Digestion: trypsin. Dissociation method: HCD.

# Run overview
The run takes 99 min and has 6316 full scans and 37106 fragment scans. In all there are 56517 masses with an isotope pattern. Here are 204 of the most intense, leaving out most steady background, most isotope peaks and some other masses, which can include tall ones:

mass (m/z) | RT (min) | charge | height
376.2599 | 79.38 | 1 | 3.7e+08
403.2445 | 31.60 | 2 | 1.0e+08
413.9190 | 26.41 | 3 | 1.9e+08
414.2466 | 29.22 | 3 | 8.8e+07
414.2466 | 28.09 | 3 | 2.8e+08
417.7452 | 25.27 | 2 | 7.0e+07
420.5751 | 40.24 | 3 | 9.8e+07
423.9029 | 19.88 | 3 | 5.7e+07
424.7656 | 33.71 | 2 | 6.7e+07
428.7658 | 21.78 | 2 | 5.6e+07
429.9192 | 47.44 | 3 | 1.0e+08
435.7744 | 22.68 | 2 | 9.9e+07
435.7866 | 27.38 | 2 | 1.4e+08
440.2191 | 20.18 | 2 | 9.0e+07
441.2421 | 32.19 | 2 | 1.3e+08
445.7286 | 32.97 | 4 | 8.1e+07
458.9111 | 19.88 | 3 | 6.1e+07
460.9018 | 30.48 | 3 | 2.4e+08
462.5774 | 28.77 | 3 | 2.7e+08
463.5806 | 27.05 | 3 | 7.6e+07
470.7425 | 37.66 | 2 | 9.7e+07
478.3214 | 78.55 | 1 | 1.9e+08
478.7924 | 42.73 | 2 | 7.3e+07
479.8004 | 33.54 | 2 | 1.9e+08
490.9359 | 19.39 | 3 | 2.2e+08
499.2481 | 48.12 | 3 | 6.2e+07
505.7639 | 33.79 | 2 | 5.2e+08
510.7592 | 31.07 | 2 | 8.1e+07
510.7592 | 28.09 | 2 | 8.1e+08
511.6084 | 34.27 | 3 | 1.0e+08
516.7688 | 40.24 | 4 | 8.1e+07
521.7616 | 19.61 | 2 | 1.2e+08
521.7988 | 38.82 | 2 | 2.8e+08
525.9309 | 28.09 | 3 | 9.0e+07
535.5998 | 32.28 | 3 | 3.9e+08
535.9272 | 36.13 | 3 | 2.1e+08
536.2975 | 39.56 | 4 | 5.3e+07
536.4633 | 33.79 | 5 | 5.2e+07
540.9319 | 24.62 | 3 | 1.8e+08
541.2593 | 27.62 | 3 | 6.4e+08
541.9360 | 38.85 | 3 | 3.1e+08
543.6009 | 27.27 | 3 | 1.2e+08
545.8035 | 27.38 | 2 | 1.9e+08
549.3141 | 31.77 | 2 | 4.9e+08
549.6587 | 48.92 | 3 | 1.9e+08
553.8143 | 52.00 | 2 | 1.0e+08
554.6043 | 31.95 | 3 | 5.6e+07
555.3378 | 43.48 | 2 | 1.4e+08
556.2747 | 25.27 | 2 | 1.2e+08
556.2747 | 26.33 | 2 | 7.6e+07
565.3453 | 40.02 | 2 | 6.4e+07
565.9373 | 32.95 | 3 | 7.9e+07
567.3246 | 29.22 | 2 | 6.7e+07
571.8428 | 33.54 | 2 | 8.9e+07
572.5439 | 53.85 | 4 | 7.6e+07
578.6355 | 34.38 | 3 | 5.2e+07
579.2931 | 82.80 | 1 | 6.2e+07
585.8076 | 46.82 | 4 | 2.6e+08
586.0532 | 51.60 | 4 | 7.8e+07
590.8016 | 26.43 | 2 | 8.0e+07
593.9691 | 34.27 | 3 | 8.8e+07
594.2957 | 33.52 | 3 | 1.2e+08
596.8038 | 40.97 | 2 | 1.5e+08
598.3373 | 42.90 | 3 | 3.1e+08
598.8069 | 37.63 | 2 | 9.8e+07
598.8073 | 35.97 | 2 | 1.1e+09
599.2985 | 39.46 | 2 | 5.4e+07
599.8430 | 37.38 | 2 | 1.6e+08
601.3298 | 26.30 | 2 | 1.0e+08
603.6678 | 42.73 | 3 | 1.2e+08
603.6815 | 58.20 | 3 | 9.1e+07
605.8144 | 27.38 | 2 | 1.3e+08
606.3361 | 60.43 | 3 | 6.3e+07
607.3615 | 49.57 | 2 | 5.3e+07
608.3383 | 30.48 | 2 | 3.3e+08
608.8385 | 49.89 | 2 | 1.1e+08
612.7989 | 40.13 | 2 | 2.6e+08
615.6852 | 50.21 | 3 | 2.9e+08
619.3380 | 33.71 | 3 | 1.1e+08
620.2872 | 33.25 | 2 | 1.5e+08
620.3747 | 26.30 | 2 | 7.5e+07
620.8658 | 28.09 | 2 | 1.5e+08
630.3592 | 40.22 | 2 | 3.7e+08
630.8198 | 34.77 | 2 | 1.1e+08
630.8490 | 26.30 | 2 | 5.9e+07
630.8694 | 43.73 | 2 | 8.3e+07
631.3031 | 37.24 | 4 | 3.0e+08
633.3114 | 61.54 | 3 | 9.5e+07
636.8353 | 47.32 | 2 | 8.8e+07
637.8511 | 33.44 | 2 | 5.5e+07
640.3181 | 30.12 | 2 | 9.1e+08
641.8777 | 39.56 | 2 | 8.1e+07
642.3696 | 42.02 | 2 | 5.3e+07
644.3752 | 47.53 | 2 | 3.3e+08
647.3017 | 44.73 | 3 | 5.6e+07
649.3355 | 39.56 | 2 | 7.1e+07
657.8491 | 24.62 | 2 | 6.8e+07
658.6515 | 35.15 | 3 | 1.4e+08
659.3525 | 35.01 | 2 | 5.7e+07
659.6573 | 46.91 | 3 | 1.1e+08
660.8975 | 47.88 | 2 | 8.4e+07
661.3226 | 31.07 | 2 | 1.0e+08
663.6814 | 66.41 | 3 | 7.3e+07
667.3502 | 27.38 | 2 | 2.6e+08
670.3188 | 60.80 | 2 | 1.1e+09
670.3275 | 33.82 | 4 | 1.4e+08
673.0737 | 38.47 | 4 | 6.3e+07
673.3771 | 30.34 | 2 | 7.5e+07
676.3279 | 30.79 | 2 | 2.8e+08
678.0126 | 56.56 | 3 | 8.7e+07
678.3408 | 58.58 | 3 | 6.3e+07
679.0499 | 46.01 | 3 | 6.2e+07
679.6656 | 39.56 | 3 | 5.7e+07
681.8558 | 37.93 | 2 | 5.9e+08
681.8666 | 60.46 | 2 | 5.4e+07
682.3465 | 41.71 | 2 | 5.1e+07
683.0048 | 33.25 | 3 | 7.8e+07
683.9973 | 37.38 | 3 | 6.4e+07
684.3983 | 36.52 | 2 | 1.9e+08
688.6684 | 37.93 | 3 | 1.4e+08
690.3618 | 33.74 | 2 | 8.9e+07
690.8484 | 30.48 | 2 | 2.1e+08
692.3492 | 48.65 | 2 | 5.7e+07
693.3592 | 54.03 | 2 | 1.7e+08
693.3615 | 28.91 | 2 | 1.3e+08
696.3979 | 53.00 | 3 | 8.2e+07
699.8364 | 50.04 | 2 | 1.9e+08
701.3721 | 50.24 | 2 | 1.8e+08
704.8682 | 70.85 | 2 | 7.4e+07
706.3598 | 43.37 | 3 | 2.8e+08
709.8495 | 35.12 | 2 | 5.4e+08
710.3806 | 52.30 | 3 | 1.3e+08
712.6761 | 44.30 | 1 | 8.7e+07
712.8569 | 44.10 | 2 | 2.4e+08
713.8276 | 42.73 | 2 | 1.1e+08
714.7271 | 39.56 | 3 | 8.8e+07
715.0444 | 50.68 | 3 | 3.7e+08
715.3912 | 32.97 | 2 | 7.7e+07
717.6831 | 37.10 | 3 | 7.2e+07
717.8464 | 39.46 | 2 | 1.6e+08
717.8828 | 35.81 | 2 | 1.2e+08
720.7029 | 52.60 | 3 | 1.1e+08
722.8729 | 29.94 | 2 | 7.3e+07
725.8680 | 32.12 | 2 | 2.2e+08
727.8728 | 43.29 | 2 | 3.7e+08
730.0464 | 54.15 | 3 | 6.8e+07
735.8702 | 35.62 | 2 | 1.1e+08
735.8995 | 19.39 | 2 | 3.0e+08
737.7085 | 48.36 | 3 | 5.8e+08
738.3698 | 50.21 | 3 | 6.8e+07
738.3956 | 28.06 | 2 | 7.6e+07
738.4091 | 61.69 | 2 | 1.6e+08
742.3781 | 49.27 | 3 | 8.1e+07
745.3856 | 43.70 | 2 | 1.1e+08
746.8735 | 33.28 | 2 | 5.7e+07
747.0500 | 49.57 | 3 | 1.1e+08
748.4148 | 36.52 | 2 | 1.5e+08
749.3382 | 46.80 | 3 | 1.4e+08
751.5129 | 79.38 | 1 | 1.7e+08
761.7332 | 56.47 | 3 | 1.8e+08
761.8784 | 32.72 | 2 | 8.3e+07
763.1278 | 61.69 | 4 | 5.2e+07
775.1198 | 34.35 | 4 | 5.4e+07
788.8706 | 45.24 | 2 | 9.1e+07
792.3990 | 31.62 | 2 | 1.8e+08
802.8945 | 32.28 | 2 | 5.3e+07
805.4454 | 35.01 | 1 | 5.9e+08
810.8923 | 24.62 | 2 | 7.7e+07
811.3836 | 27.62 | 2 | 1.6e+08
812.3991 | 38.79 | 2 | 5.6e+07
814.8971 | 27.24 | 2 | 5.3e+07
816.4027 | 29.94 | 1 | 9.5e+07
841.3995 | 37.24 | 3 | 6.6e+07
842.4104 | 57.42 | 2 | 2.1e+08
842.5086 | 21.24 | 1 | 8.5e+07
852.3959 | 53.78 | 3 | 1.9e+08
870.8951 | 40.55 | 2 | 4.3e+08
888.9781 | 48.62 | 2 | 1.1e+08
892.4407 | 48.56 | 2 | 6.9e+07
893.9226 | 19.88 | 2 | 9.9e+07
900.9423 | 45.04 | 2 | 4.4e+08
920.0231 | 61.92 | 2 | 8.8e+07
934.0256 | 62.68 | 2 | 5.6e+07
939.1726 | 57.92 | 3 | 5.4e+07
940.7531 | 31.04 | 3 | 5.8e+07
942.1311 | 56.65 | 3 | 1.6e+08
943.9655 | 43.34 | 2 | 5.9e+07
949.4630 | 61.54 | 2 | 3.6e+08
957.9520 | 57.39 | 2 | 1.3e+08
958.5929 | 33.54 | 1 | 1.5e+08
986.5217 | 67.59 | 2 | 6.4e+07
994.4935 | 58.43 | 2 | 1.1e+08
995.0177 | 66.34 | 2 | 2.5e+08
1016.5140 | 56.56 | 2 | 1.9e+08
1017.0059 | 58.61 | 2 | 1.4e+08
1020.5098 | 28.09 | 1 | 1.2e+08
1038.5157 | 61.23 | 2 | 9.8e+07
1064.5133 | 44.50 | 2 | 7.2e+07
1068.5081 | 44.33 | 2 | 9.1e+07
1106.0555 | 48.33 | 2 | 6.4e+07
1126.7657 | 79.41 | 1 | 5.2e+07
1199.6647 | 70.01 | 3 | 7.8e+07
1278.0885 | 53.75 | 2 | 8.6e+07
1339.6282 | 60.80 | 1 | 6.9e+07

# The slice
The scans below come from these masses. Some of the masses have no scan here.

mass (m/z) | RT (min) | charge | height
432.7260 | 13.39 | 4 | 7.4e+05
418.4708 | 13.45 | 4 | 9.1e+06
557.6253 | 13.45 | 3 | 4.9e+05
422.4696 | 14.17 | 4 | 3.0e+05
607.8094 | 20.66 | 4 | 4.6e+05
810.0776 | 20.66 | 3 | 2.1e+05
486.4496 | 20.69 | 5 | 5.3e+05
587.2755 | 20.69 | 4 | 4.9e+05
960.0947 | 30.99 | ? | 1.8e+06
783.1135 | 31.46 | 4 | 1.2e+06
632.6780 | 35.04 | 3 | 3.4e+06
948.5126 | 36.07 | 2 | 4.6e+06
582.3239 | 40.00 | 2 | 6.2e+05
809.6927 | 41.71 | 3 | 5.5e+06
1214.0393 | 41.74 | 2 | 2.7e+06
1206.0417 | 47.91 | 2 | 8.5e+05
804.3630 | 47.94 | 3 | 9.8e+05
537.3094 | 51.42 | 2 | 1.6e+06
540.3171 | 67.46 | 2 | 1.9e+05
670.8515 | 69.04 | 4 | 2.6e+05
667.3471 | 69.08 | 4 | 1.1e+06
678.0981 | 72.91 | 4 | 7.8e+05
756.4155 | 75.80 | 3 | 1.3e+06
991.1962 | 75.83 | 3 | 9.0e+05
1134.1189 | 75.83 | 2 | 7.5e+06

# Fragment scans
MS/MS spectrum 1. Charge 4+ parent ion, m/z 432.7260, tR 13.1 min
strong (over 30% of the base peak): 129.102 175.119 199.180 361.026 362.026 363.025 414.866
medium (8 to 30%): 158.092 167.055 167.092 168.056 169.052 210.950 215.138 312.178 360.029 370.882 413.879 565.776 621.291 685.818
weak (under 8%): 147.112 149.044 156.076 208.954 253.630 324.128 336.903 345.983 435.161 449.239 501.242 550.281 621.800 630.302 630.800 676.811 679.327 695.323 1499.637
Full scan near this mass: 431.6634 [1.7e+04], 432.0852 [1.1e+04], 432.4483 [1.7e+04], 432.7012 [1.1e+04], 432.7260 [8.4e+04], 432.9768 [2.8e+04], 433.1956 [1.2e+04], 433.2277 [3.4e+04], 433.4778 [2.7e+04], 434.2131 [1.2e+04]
Proposed sequence: ILLEEHEK(+57.02)ETHHR, weak, 40% or ILLEEH(+57.02)EKETHHR, very weak, 25% or ILLEEHE(+57.02)KETHHR, very weak, 10%
The fragments leave the site open.
Assigned peaks (top candidate):
- y1-NH3+, 158.09
- y1+, 175.12
- a2+, 199.18
- y2+, 312.18
- y3+, 449.24
- y11+++, 501.24
- y4+, 550.28
- y8++, 565.78
- y9-H2O++, 621.29
- y9++, 630.30
- y9++ iso1, 630.80
- y5+, 679.33
- y10-H2O++, 685.82

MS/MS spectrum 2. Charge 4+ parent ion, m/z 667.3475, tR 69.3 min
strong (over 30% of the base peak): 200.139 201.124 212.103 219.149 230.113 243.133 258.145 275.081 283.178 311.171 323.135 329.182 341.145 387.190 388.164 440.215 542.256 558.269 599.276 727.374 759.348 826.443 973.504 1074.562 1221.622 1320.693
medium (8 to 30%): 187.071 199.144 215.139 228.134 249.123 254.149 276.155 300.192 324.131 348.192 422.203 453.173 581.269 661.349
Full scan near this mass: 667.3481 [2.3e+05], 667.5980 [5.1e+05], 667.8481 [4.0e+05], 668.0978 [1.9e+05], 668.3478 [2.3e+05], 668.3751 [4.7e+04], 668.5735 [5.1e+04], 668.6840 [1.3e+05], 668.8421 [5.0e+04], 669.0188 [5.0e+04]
Proposed sequence: AVC(+57.02)NLFALEGATVVFTFVKGHEEK, strong, 90%
Assigned peaks:
- EG internal, 187.07
- VV internal, 199.14
- NL-CO internal, 200.14
- TV internal, 201.12
- GAT-H2O internal, 212.10
- NL internal, 228.13
- GAT internal, 230.11
- y6+++, 243.13
- FT internal, 249.12
- y2-H2O+, 258.15
- C(+57.02)N internal, 275.08
- y2+, 276.16
- TVV internal, 300.19
- GHE internal, 324.13
- GATV internal, 329.18
- VFT internal, 348.19
- y3-H2O+, 387.19
- C(+57.02)NL internal, 388.16
- GHEE internal, 453.17
- y4+, 542.26
- b5+, 558.27
- y5-H2O+, 581.27
- y5+, 599.28
- y6+, 727.37
- b7-NH3+, 759.35
- y7+, 826.44
- y8+, 973.50
- y9+, 1074.56
- y10+, 1221.62
- y11+, 1320.69

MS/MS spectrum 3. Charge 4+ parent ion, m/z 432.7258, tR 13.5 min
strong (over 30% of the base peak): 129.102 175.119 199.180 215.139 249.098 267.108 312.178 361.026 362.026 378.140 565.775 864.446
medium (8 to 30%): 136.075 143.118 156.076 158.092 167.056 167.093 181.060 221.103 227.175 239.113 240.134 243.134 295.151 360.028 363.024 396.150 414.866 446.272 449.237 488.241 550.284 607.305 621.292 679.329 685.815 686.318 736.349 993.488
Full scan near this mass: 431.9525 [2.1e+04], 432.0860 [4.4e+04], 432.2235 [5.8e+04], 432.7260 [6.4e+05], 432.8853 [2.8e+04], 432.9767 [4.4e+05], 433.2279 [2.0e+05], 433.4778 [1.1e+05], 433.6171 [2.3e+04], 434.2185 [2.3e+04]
Proposed sequence: ILLEEHEK(+57.02)ETHHR, weak, 50% or ILLEEHEKE(+57.02)THHR, very weak, 15%
The fragments leave the site open.
Assigned peaks (top candidate):
- y1-NH3+, 158.09
- y1+, 175.12
- a2+, 199.18
- LE-CO internal, 215.14
- TH-H2O internal, 221.10
- b2+, 227.18
- TH internal, 239.11
- LE internal, 243.13
- EH-H2O internal, 249.10
- EH internal, 267.11
- y2-NH3+, 295.15
- y2+, 312.18
- EEH-H2O internal, 378.14
- EEH internal, 396.15
- y3+, 449.24
- y7-H2O++, 488.24
- y4+, 550.28
- y8++, 565.78
- y9-H2O++, 621.29
- y5+, 679.33
- y10-H2O++, 685.82
- y10-H2O++ iso1, 686.32
- b7+, 864.45
- y7+, 993.49

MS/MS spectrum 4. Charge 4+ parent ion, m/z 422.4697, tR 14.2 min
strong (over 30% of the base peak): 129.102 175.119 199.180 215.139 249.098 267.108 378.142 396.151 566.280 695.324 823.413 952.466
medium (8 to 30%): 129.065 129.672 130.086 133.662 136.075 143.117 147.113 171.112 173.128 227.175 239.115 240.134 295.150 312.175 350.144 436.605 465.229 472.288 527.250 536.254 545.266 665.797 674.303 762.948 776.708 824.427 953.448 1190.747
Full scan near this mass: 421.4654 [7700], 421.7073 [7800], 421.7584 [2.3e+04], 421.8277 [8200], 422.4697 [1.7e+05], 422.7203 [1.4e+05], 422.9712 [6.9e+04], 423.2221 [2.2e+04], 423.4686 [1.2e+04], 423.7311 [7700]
Proposed sequence: ILLEEHEKETH(+15.99)HR, moderate, 75%
Assigned peaks:
- y1+, 175.12
- a2+, 199.18
- b2+, 227.18
- EH-CO internal, 239.12
- EH-H2O internal, 249.10
- EH internal, 267.11
- y2-NH3+, 295.15
- y2+, 312.18
- EEH-H2O internal, 378.14
- EEH internal, 396.15
- y3+, 465.23
- y8-H2O++, 536.25
- y8++, 545.27
- y4+, 566.28
- y10-NH3++, 665.80
- y10++, 674.30
- y5+, 695.32
- y6+, 823.41
- y7+, 952.47

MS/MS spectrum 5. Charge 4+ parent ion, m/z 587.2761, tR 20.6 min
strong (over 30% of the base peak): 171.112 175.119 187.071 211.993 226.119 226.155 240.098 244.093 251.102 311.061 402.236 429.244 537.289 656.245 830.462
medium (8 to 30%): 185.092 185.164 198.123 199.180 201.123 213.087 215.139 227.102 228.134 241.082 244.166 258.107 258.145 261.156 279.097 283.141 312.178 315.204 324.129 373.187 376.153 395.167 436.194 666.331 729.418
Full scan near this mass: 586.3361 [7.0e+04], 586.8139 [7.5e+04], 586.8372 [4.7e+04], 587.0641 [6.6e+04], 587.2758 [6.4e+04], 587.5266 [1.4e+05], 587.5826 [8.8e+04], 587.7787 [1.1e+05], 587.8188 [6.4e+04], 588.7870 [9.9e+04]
Proposed sequence: (+57.02)-EHAM(+15.99)NPTPQFTSPDYKPANK, very weak, 15% or EH(+57.02)AM(+15.99)NPTPQFTSPDYKPANK, very weak, 15% or E(+57.02)HAM(+15.99)NPTPQFTSPDYKPANK, very weak, 5%
The fragments leave the site open.
Assigned peaks (top candidate):
- b1+, 187.07
- y2+, 261.16
- b2+, 324.13
- b3+, 395.17
- y4+, 429.24
- b5+, 656.25

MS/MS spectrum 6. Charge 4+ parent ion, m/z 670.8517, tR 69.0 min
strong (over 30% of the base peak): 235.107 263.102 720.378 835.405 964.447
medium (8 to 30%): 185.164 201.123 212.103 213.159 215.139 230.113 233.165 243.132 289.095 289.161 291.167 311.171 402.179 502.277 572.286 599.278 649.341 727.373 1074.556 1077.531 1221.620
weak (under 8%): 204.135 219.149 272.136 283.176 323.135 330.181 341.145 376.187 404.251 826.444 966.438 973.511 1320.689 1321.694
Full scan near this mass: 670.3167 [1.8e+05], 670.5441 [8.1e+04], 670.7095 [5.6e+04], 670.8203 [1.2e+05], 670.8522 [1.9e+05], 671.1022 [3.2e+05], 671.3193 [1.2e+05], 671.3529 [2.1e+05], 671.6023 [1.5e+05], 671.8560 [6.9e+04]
Proposed sequence: AVC(+71.04)NLFALEGATVVFTFVKGHEEK, very weak, 35%
Assigned peaks:
- y6+++, 243.13
- b5+, 572.29
- y5+, 599.28
- y6+, 727.37
- y7+, 826.44
- y8+, 973.51
- y9+, 1074.56
- y10+, 1221.62
- y11+, 1320.69
- y11+ iso1, 1321.69

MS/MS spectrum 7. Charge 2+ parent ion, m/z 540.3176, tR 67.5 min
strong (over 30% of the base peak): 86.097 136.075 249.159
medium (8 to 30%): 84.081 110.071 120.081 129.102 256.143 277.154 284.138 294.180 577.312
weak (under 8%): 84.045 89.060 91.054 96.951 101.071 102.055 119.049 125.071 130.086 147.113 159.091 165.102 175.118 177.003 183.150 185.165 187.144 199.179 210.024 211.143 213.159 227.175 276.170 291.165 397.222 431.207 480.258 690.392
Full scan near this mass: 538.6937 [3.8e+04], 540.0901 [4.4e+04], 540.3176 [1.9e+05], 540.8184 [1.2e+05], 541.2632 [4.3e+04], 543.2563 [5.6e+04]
Proposed sequence: YLILPWFK, very strong, 99%
Assigned peaks:
- immonium K-NH3, 84.08
- immonium L/I, 86.10
- immonium F, 120.08
- y1-H2O+, 129.10
- y1-NH3+, 130.09
- immonium Y, 136.08
- y1+, 147.11
- immonium W, 159.09
- LP-CO internal, 183.15
- LI-CO internal, 199.18
- LP internal, 211.14
- LI internal, 227.18
- a2+, 249.16
- PW-CO internal, 256.14
- y2-H2O+, 276.17
- b2+, 277.15
- PW internal, 284.14
- y2+, 294.18
- LPW internal, 397.22
- PWF internal, 431.21
- y3+, 480.26
- y4+, 577.31
- y5+, 690.39

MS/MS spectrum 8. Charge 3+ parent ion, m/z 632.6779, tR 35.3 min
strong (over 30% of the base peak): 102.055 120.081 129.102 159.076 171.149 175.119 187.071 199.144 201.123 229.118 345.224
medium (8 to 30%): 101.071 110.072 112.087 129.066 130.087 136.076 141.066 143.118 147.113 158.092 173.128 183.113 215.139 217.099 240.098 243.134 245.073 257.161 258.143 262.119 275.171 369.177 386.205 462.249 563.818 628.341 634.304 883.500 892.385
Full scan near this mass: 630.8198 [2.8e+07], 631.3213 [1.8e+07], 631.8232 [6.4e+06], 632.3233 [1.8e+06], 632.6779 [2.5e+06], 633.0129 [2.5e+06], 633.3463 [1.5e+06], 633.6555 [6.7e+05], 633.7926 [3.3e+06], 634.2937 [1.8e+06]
Proposed sequence: VVVEVDESRPGVVADGLR, strong, 90%
Assigned peaks:
- immonium E, 102.06
- immonium R-NH3, 112.09
- y1-NH3+, 158.09
- a2+, 171.15
- y1+, 175.12
- b2+, 199.14
- y3+, 345.22
- y11++, 563.82
- y12++, 628.34
- y9+, 883.50

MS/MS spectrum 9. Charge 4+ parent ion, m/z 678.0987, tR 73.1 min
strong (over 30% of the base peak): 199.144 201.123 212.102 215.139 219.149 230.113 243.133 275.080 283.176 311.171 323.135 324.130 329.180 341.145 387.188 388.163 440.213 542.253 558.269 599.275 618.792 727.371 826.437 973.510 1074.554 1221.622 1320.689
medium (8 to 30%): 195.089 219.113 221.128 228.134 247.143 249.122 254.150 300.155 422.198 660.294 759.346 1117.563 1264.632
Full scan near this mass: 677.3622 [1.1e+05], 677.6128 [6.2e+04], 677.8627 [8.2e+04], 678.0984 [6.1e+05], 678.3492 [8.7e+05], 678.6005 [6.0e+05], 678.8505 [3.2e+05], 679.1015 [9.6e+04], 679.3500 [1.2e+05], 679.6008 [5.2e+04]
Proposed sequence: none found

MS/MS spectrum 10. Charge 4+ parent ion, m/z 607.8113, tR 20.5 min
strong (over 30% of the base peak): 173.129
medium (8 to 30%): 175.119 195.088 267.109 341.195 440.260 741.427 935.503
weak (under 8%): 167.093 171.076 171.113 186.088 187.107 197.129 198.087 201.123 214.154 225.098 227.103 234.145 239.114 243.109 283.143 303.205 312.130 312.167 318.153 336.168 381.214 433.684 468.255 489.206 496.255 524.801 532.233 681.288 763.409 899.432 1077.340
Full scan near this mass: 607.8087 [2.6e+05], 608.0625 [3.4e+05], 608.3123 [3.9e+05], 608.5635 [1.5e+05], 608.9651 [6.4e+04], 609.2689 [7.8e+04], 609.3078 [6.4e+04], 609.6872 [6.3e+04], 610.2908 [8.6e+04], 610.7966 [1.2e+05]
Proposed sequence: SLPTHESEANQSVIGHSTIHGVK, strong, 90%
Assigned peaks:
- GH-CO internal, 167.09
- IG internal, 171.11
- a2+, 173.13
- AN internal, 186.09
- SV internal, 187.11
- GH internal, 195.09
- b2+, 201.12
- HS internal, 225.10
- TH internal, 239.11
- NQ internal, 243.11
- HE internal, 267.11
- y3+, 303.21
- PTH-H2O internal, 318.15
- PTH internal, 336.17
- b4-H2O+, 381.21
- y4+, 440.26
- y9++, 468.26
- y10++, 524.80
- PTHESE internal, 681.29
- y7+, 741.43
- y9+, 935.50

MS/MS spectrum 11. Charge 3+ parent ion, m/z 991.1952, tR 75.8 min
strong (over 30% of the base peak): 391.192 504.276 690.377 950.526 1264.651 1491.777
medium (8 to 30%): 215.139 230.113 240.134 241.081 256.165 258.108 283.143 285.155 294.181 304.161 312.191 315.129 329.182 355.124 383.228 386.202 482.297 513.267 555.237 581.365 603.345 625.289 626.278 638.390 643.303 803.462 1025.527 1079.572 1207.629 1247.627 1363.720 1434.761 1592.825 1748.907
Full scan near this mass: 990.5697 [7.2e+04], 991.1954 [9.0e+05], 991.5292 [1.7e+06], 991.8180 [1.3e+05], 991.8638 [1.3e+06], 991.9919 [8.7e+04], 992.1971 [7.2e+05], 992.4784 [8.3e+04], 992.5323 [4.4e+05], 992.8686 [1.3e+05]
Proposed sequence: SLQENAPTLAVVGVTGAVGQEFLSVLSER, very strong, 99%
Assigned peaks:
- TL internal, 215.14
- TGA internal, 230.11
- VVG internal, 256.17
- QE internal, 258.11
- VGQ internal, 285.16
- PTL-H2O internal, 294.18
- y2+, 304.16
- PTL internal, 312.19
- ENA internal, 315.13
- b3+, 329.18
- APTL internal, 383.23
- y3+, 391.19
- PTLAV internal, 482.30
- y4+, 504.28
- b5-NH3+, 555.24
- PTLAVV internal, 581.37
- y5+, 603.35
- b6-H2O+, 625.29
- b6-NH3+, 626.28
- b6+, 643.30
- y6+, 690.38
- y7+, 803.46
- y8+, 950.53
- b10+, 1025.53
- y9+, 1079.57
- y10+, 1207.63
- y11-NH3+, 1247.63
- y11+, 1264.65
- y12+, 1363.72
- y13+, 1434.76
- y14+, 1491.78
- y15+, 1592.83
- y17+, 1748.91

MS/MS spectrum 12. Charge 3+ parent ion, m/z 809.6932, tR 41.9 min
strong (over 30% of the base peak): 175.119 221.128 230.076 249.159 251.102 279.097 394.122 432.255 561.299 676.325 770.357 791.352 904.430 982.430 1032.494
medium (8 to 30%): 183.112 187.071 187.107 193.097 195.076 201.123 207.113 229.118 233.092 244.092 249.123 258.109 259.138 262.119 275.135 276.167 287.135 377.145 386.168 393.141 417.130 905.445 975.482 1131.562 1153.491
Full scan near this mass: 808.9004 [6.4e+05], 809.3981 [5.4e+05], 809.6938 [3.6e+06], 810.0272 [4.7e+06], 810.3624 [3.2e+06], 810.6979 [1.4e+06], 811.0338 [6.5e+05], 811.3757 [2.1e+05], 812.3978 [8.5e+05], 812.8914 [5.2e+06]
Proposed sequence: AADQM(+15.99)TGQTFNDVGALDDEGVTR, very strong, 99%
Assigned peaks:
- y1+, 175.12
- VT-H2O internal, 183.11
- AD internal, 187.07
- VT internal, 201.12
- TF-CO internal, 221.13
- LD internal, 229.12
- ND internal, 230.08
- DQ internal, 244.09
- TF internal, 249.12
- b3+, 258.11
- y2-NH3+, 259.14
- FN internal, 262.12
- y2+, 276.17
- TGQ internal, 287.14
- FND internal, 377.15
- b4+, 386.17
- y4+, 432.26
- y5+, 561.30
- y6+, 676.33
- y7+, 791.35
- y8+, 904.43
- y9+, 975.48
- y10+, 1032.49
- y11+, 1131.56

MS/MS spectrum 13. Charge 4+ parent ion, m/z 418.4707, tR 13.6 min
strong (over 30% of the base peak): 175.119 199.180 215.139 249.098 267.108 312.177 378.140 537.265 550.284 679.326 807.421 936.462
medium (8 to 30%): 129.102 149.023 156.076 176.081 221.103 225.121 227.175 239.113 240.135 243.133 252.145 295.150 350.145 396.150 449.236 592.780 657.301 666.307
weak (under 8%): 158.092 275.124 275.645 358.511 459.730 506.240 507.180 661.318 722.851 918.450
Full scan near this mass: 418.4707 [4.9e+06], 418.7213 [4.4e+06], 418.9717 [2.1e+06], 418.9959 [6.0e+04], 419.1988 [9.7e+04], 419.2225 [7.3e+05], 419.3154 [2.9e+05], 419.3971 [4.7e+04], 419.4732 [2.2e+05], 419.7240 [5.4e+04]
Proposed sequence: ILLEEHEKETHHR, very strong, 99%
Assigned peaks:
- y1-NH3+, 158.09
- y1+, 175.12
- a2+, 199.18
- LE-CO internal, 215.14
- TH-H2O internal, 221.10
- y3++, 225.12
- b2+, 227.18
- TH internal, 239.11
- LE internal, 243.13
- EH-H2O internal, 249.10
- EH internal, 267.11
- HH internal, 275.12
- y4++, 275.65
- y2-NH3+, 295.15
- y2+, 312.18
- y8+++, 358.51
- EEH-H2O internal, 378.14
- EEH internal, 396.15
- y3+, 449.24
- y7-H2O++, 459.73
- y8++, 537.27
- y4+, 550.28
- y9-H2O++, 592.78
- y10-H2O++, 657.30
- y5-H2O+, 661.32
- y10++, 666.31
- y5+, 679.33
- y11++, 722.85
- y6+, 807.42
- y7-H2O+, 918.45
- y7+, 936.46

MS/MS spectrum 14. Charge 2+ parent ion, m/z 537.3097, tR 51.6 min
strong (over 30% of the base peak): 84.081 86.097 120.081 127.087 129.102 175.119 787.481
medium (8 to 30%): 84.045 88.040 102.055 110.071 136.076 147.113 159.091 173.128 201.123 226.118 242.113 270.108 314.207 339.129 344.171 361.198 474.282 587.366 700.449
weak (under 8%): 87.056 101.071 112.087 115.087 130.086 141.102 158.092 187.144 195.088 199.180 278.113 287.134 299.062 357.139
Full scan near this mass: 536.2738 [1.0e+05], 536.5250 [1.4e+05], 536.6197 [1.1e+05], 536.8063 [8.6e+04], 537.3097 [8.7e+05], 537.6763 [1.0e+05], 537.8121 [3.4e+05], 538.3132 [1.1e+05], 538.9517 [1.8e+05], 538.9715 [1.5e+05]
Proposed sequence: DK(+43.01)SIILWR, weak, 55% or (+43.01)-DKSIILWR, very weak, 30%
The fragments leave the site open.
Assigned peaks (top candidate):
- immonium L/I, 86.10
- a1+, 88.04
- immonium R-NH3, 112.09
- y1-NH3+, 158.09
- immonium W, 159.09
- y1+, 175.12
- b2-NH3+, 270.11
- b2+, 287.13
- SII internal, 314.21
- y2-NH3+, 344.17
- b3-NH3+, 357.14
- y2+, 361.20
- y3+, 474.28
- y4+, 587.37
- y5+, 700.45
- y6+, 787.48

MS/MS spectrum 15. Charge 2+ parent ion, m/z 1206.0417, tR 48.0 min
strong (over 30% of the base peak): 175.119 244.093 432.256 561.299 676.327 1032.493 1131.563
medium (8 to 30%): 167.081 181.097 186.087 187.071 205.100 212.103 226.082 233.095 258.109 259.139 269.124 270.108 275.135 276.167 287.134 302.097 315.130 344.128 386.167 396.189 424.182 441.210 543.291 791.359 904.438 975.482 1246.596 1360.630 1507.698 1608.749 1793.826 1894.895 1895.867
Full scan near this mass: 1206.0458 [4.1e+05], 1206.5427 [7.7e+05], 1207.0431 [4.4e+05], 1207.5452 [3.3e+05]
Compared with scan 12, the neutral mass is about 15.99 Da lighter. Shared peaks include scan 12's y4+, y5+, y6+, y7+, y8+, y9+, y10+ and y11+.
Proposed sequence: AADQMTGQTFNDVGALDDEGVTR, very strong, 99%
Assigned peaks:
- y1+, 175.12
- GQ internal, 186.09
- AD internal, 187.07
- MT-CO internal, 205.10
- MT internal, 233.10
- DQ internal, 244.09
- b3+, 258.11
- y2-NH3+, 259.14
- TGQ-H2O internal, 269.12
- y2+, 276.17
- TGQ internal, 287.13
- DEG internal, 302.10
- ADQ internal, 315.13
- b4+, 386.17
- y4+, 432.26
- y5-H2O+, 543.29
- y5+, 561.30
- y6+, 676.33
- y7+, 791.36
- y8+, 904.44
- y9+, 975.48
- y10+, 1032.49
- y11+, 1131.56
- y12+, 1246.60
- y13+, 1360.63
- y14+, 1507.70
- y15+, 1608.75
- y17+, 1793.83

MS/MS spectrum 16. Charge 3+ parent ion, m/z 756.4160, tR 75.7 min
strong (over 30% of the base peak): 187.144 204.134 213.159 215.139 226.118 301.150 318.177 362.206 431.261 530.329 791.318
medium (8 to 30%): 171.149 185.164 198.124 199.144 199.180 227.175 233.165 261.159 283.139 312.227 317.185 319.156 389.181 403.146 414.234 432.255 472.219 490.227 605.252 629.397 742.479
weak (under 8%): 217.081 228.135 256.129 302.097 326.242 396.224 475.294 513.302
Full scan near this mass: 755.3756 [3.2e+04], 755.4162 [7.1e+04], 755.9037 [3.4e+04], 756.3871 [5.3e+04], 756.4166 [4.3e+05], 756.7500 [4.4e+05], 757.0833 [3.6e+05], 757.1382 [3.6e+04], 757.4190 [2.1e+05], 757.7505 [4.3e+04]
Proposed sequence: TLFLPQYTDADFILVVLNGK, strong, 90%
Assigned peaks:
- VV-CO internal, 171.15
- LV-CO internal, 185.16
- a2+, 187.14
- PQ-CO internal, 198.12
- VV internal, 199.14
- IL-CO internal, 199.18
- y2+, 204.13
- LV internal, 213.16
- b2+, 215.14
- TD internal, 217.08
- PQ internal, 226.12
- IL internal, 227.18
- LN internal, 228.14
- LF-CO internal, 233.17
- LF internal, 261.16
- y3-NH3+, 301.15
- DAD internal, 302.10
- LVV internal, 312.23
- y3+, 318.18
- ILV internal, 326.24
- b3+, 362.21
- PQY internal, 389.18
- TDAD internal, 403.15
- y4-NH3+, 414.23
- y4+, 431.26
- b4+, 475.29
- PQYT internal, 490.23
- y5-NH3+, 513.30
- y5+, 530.33
- PQYTD internal, 605.25
- y6+, 629.40
- y7+, 742.48

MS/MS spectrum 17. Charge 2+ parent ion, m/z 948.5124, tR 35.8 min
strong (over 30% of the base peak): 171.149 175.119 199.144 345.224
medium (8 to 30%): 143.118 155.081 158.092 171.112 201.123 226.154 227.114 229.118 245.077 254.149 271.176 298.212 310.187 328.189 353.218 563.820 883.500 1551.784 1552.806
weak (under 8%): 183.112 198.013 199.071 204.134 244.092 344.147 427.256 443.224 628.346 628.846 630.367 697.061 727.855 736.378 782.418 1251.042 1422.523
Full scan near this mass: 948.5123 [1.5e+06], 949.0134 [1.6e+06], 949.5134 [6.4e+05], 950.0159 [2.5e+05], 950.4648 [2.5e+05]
Same neutral mass as scan 8, in a different charge state and at about the same time. Shared peaks include scan 8's b2+, y1+, y3+, y9+, y11++ and y12++.
Proposed sequence: VVVEVDESRPGVVADGLR, very strong, 99%
Assigned peaks:
- VA-CO internal, 143.12
- PG internal, 155.08
- y1-NH3+, 158.09
- VA internal, 171.11
- a2+, 171.15
- y1+, 175.12
- b2+, 199.14
- VE-CO internal, 201.12
- VE internal, 229.12
- ADG internal, 244.09
- DE internal, 245.08
- PGV internal, 254.15
- y2-NH3+, 271.18
- b3+, 298.21
- VVE internal, 328.19
- EVD internal, 344.15
- y3+, 345.22
- PGVV internal, 353.22
- b4+, 427.26
- y4-NH3+, 443.22
- y11++, 563.82
- y12++, 628.35
- y12++ iso1, 628.85
- y9+, 883.50
- b15+, 1551.78

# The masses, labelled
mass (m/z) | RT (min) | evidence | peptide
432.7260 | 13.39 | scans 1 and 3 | ILLEEHEK(+57.02)ETHHR (uncertain)
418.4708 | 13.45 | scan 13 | ILLEEHEKETHHR
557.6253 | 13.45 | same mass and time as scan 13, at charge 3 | ILLEEHEKETHHR
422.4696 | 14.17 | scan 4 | ILLEEHEKETH(+15.99)HR (uncertain)
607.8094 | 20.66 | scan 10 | SLPTHESEANQSVIGHSTIHGVK
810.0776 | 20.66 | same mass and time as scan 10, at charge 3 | SLPTHESEANQSVIGHSTIHGVK
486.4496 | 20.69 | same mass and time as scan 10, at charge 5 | SLPTHESEANQSVIGHSTIHGVK
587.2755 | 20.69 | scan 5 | (+57.02)-EHAM(+15.99)NPTPQFTSPDYKPANK (only a guess)
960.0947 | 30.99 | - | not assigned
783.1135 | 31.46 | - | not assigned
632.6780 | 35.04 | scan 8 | VVVEVDESRPGVVADGLR
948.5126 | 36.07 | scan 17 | VVVEVDESRPGVVADGLR
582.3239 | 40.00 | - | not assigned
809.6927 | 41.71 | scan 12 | AADQM(+15.99)TGQTFNDVGALDDEGVTR
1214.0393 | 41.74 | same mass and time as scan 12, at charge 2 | AADQM(+15.99)TGQTFNDVGALDDEGVTR
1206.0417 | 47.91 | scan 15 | AADQMTGQTFNDVGALDDEGVTR
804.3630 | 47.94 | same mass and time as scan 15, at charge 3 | AADQMTGQTFNDVGALDDEGVTR
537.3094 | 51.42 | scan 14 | DK(+43.01)SIILWR (site uncertain)
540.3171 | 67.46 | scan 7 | YLILPWFK
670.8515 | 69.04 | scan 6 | AVC(+71.04)NLFALEGATVVFTFVKGHEEK (only a guess)
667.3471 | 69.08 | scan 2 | AVC(+57.02)NLFALEGATVVFTFVKGHEEK
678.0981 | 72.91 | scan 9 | not assigned
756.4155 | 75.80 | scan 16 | TLFLPQYTDADFILVVLNGK
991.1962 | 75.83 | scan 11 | SLQENAPTLAVVGVTGAVGQEFLSVLSER
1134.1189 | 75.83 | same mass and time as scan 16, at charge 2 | TLFLPQYTDADFILVVLNGK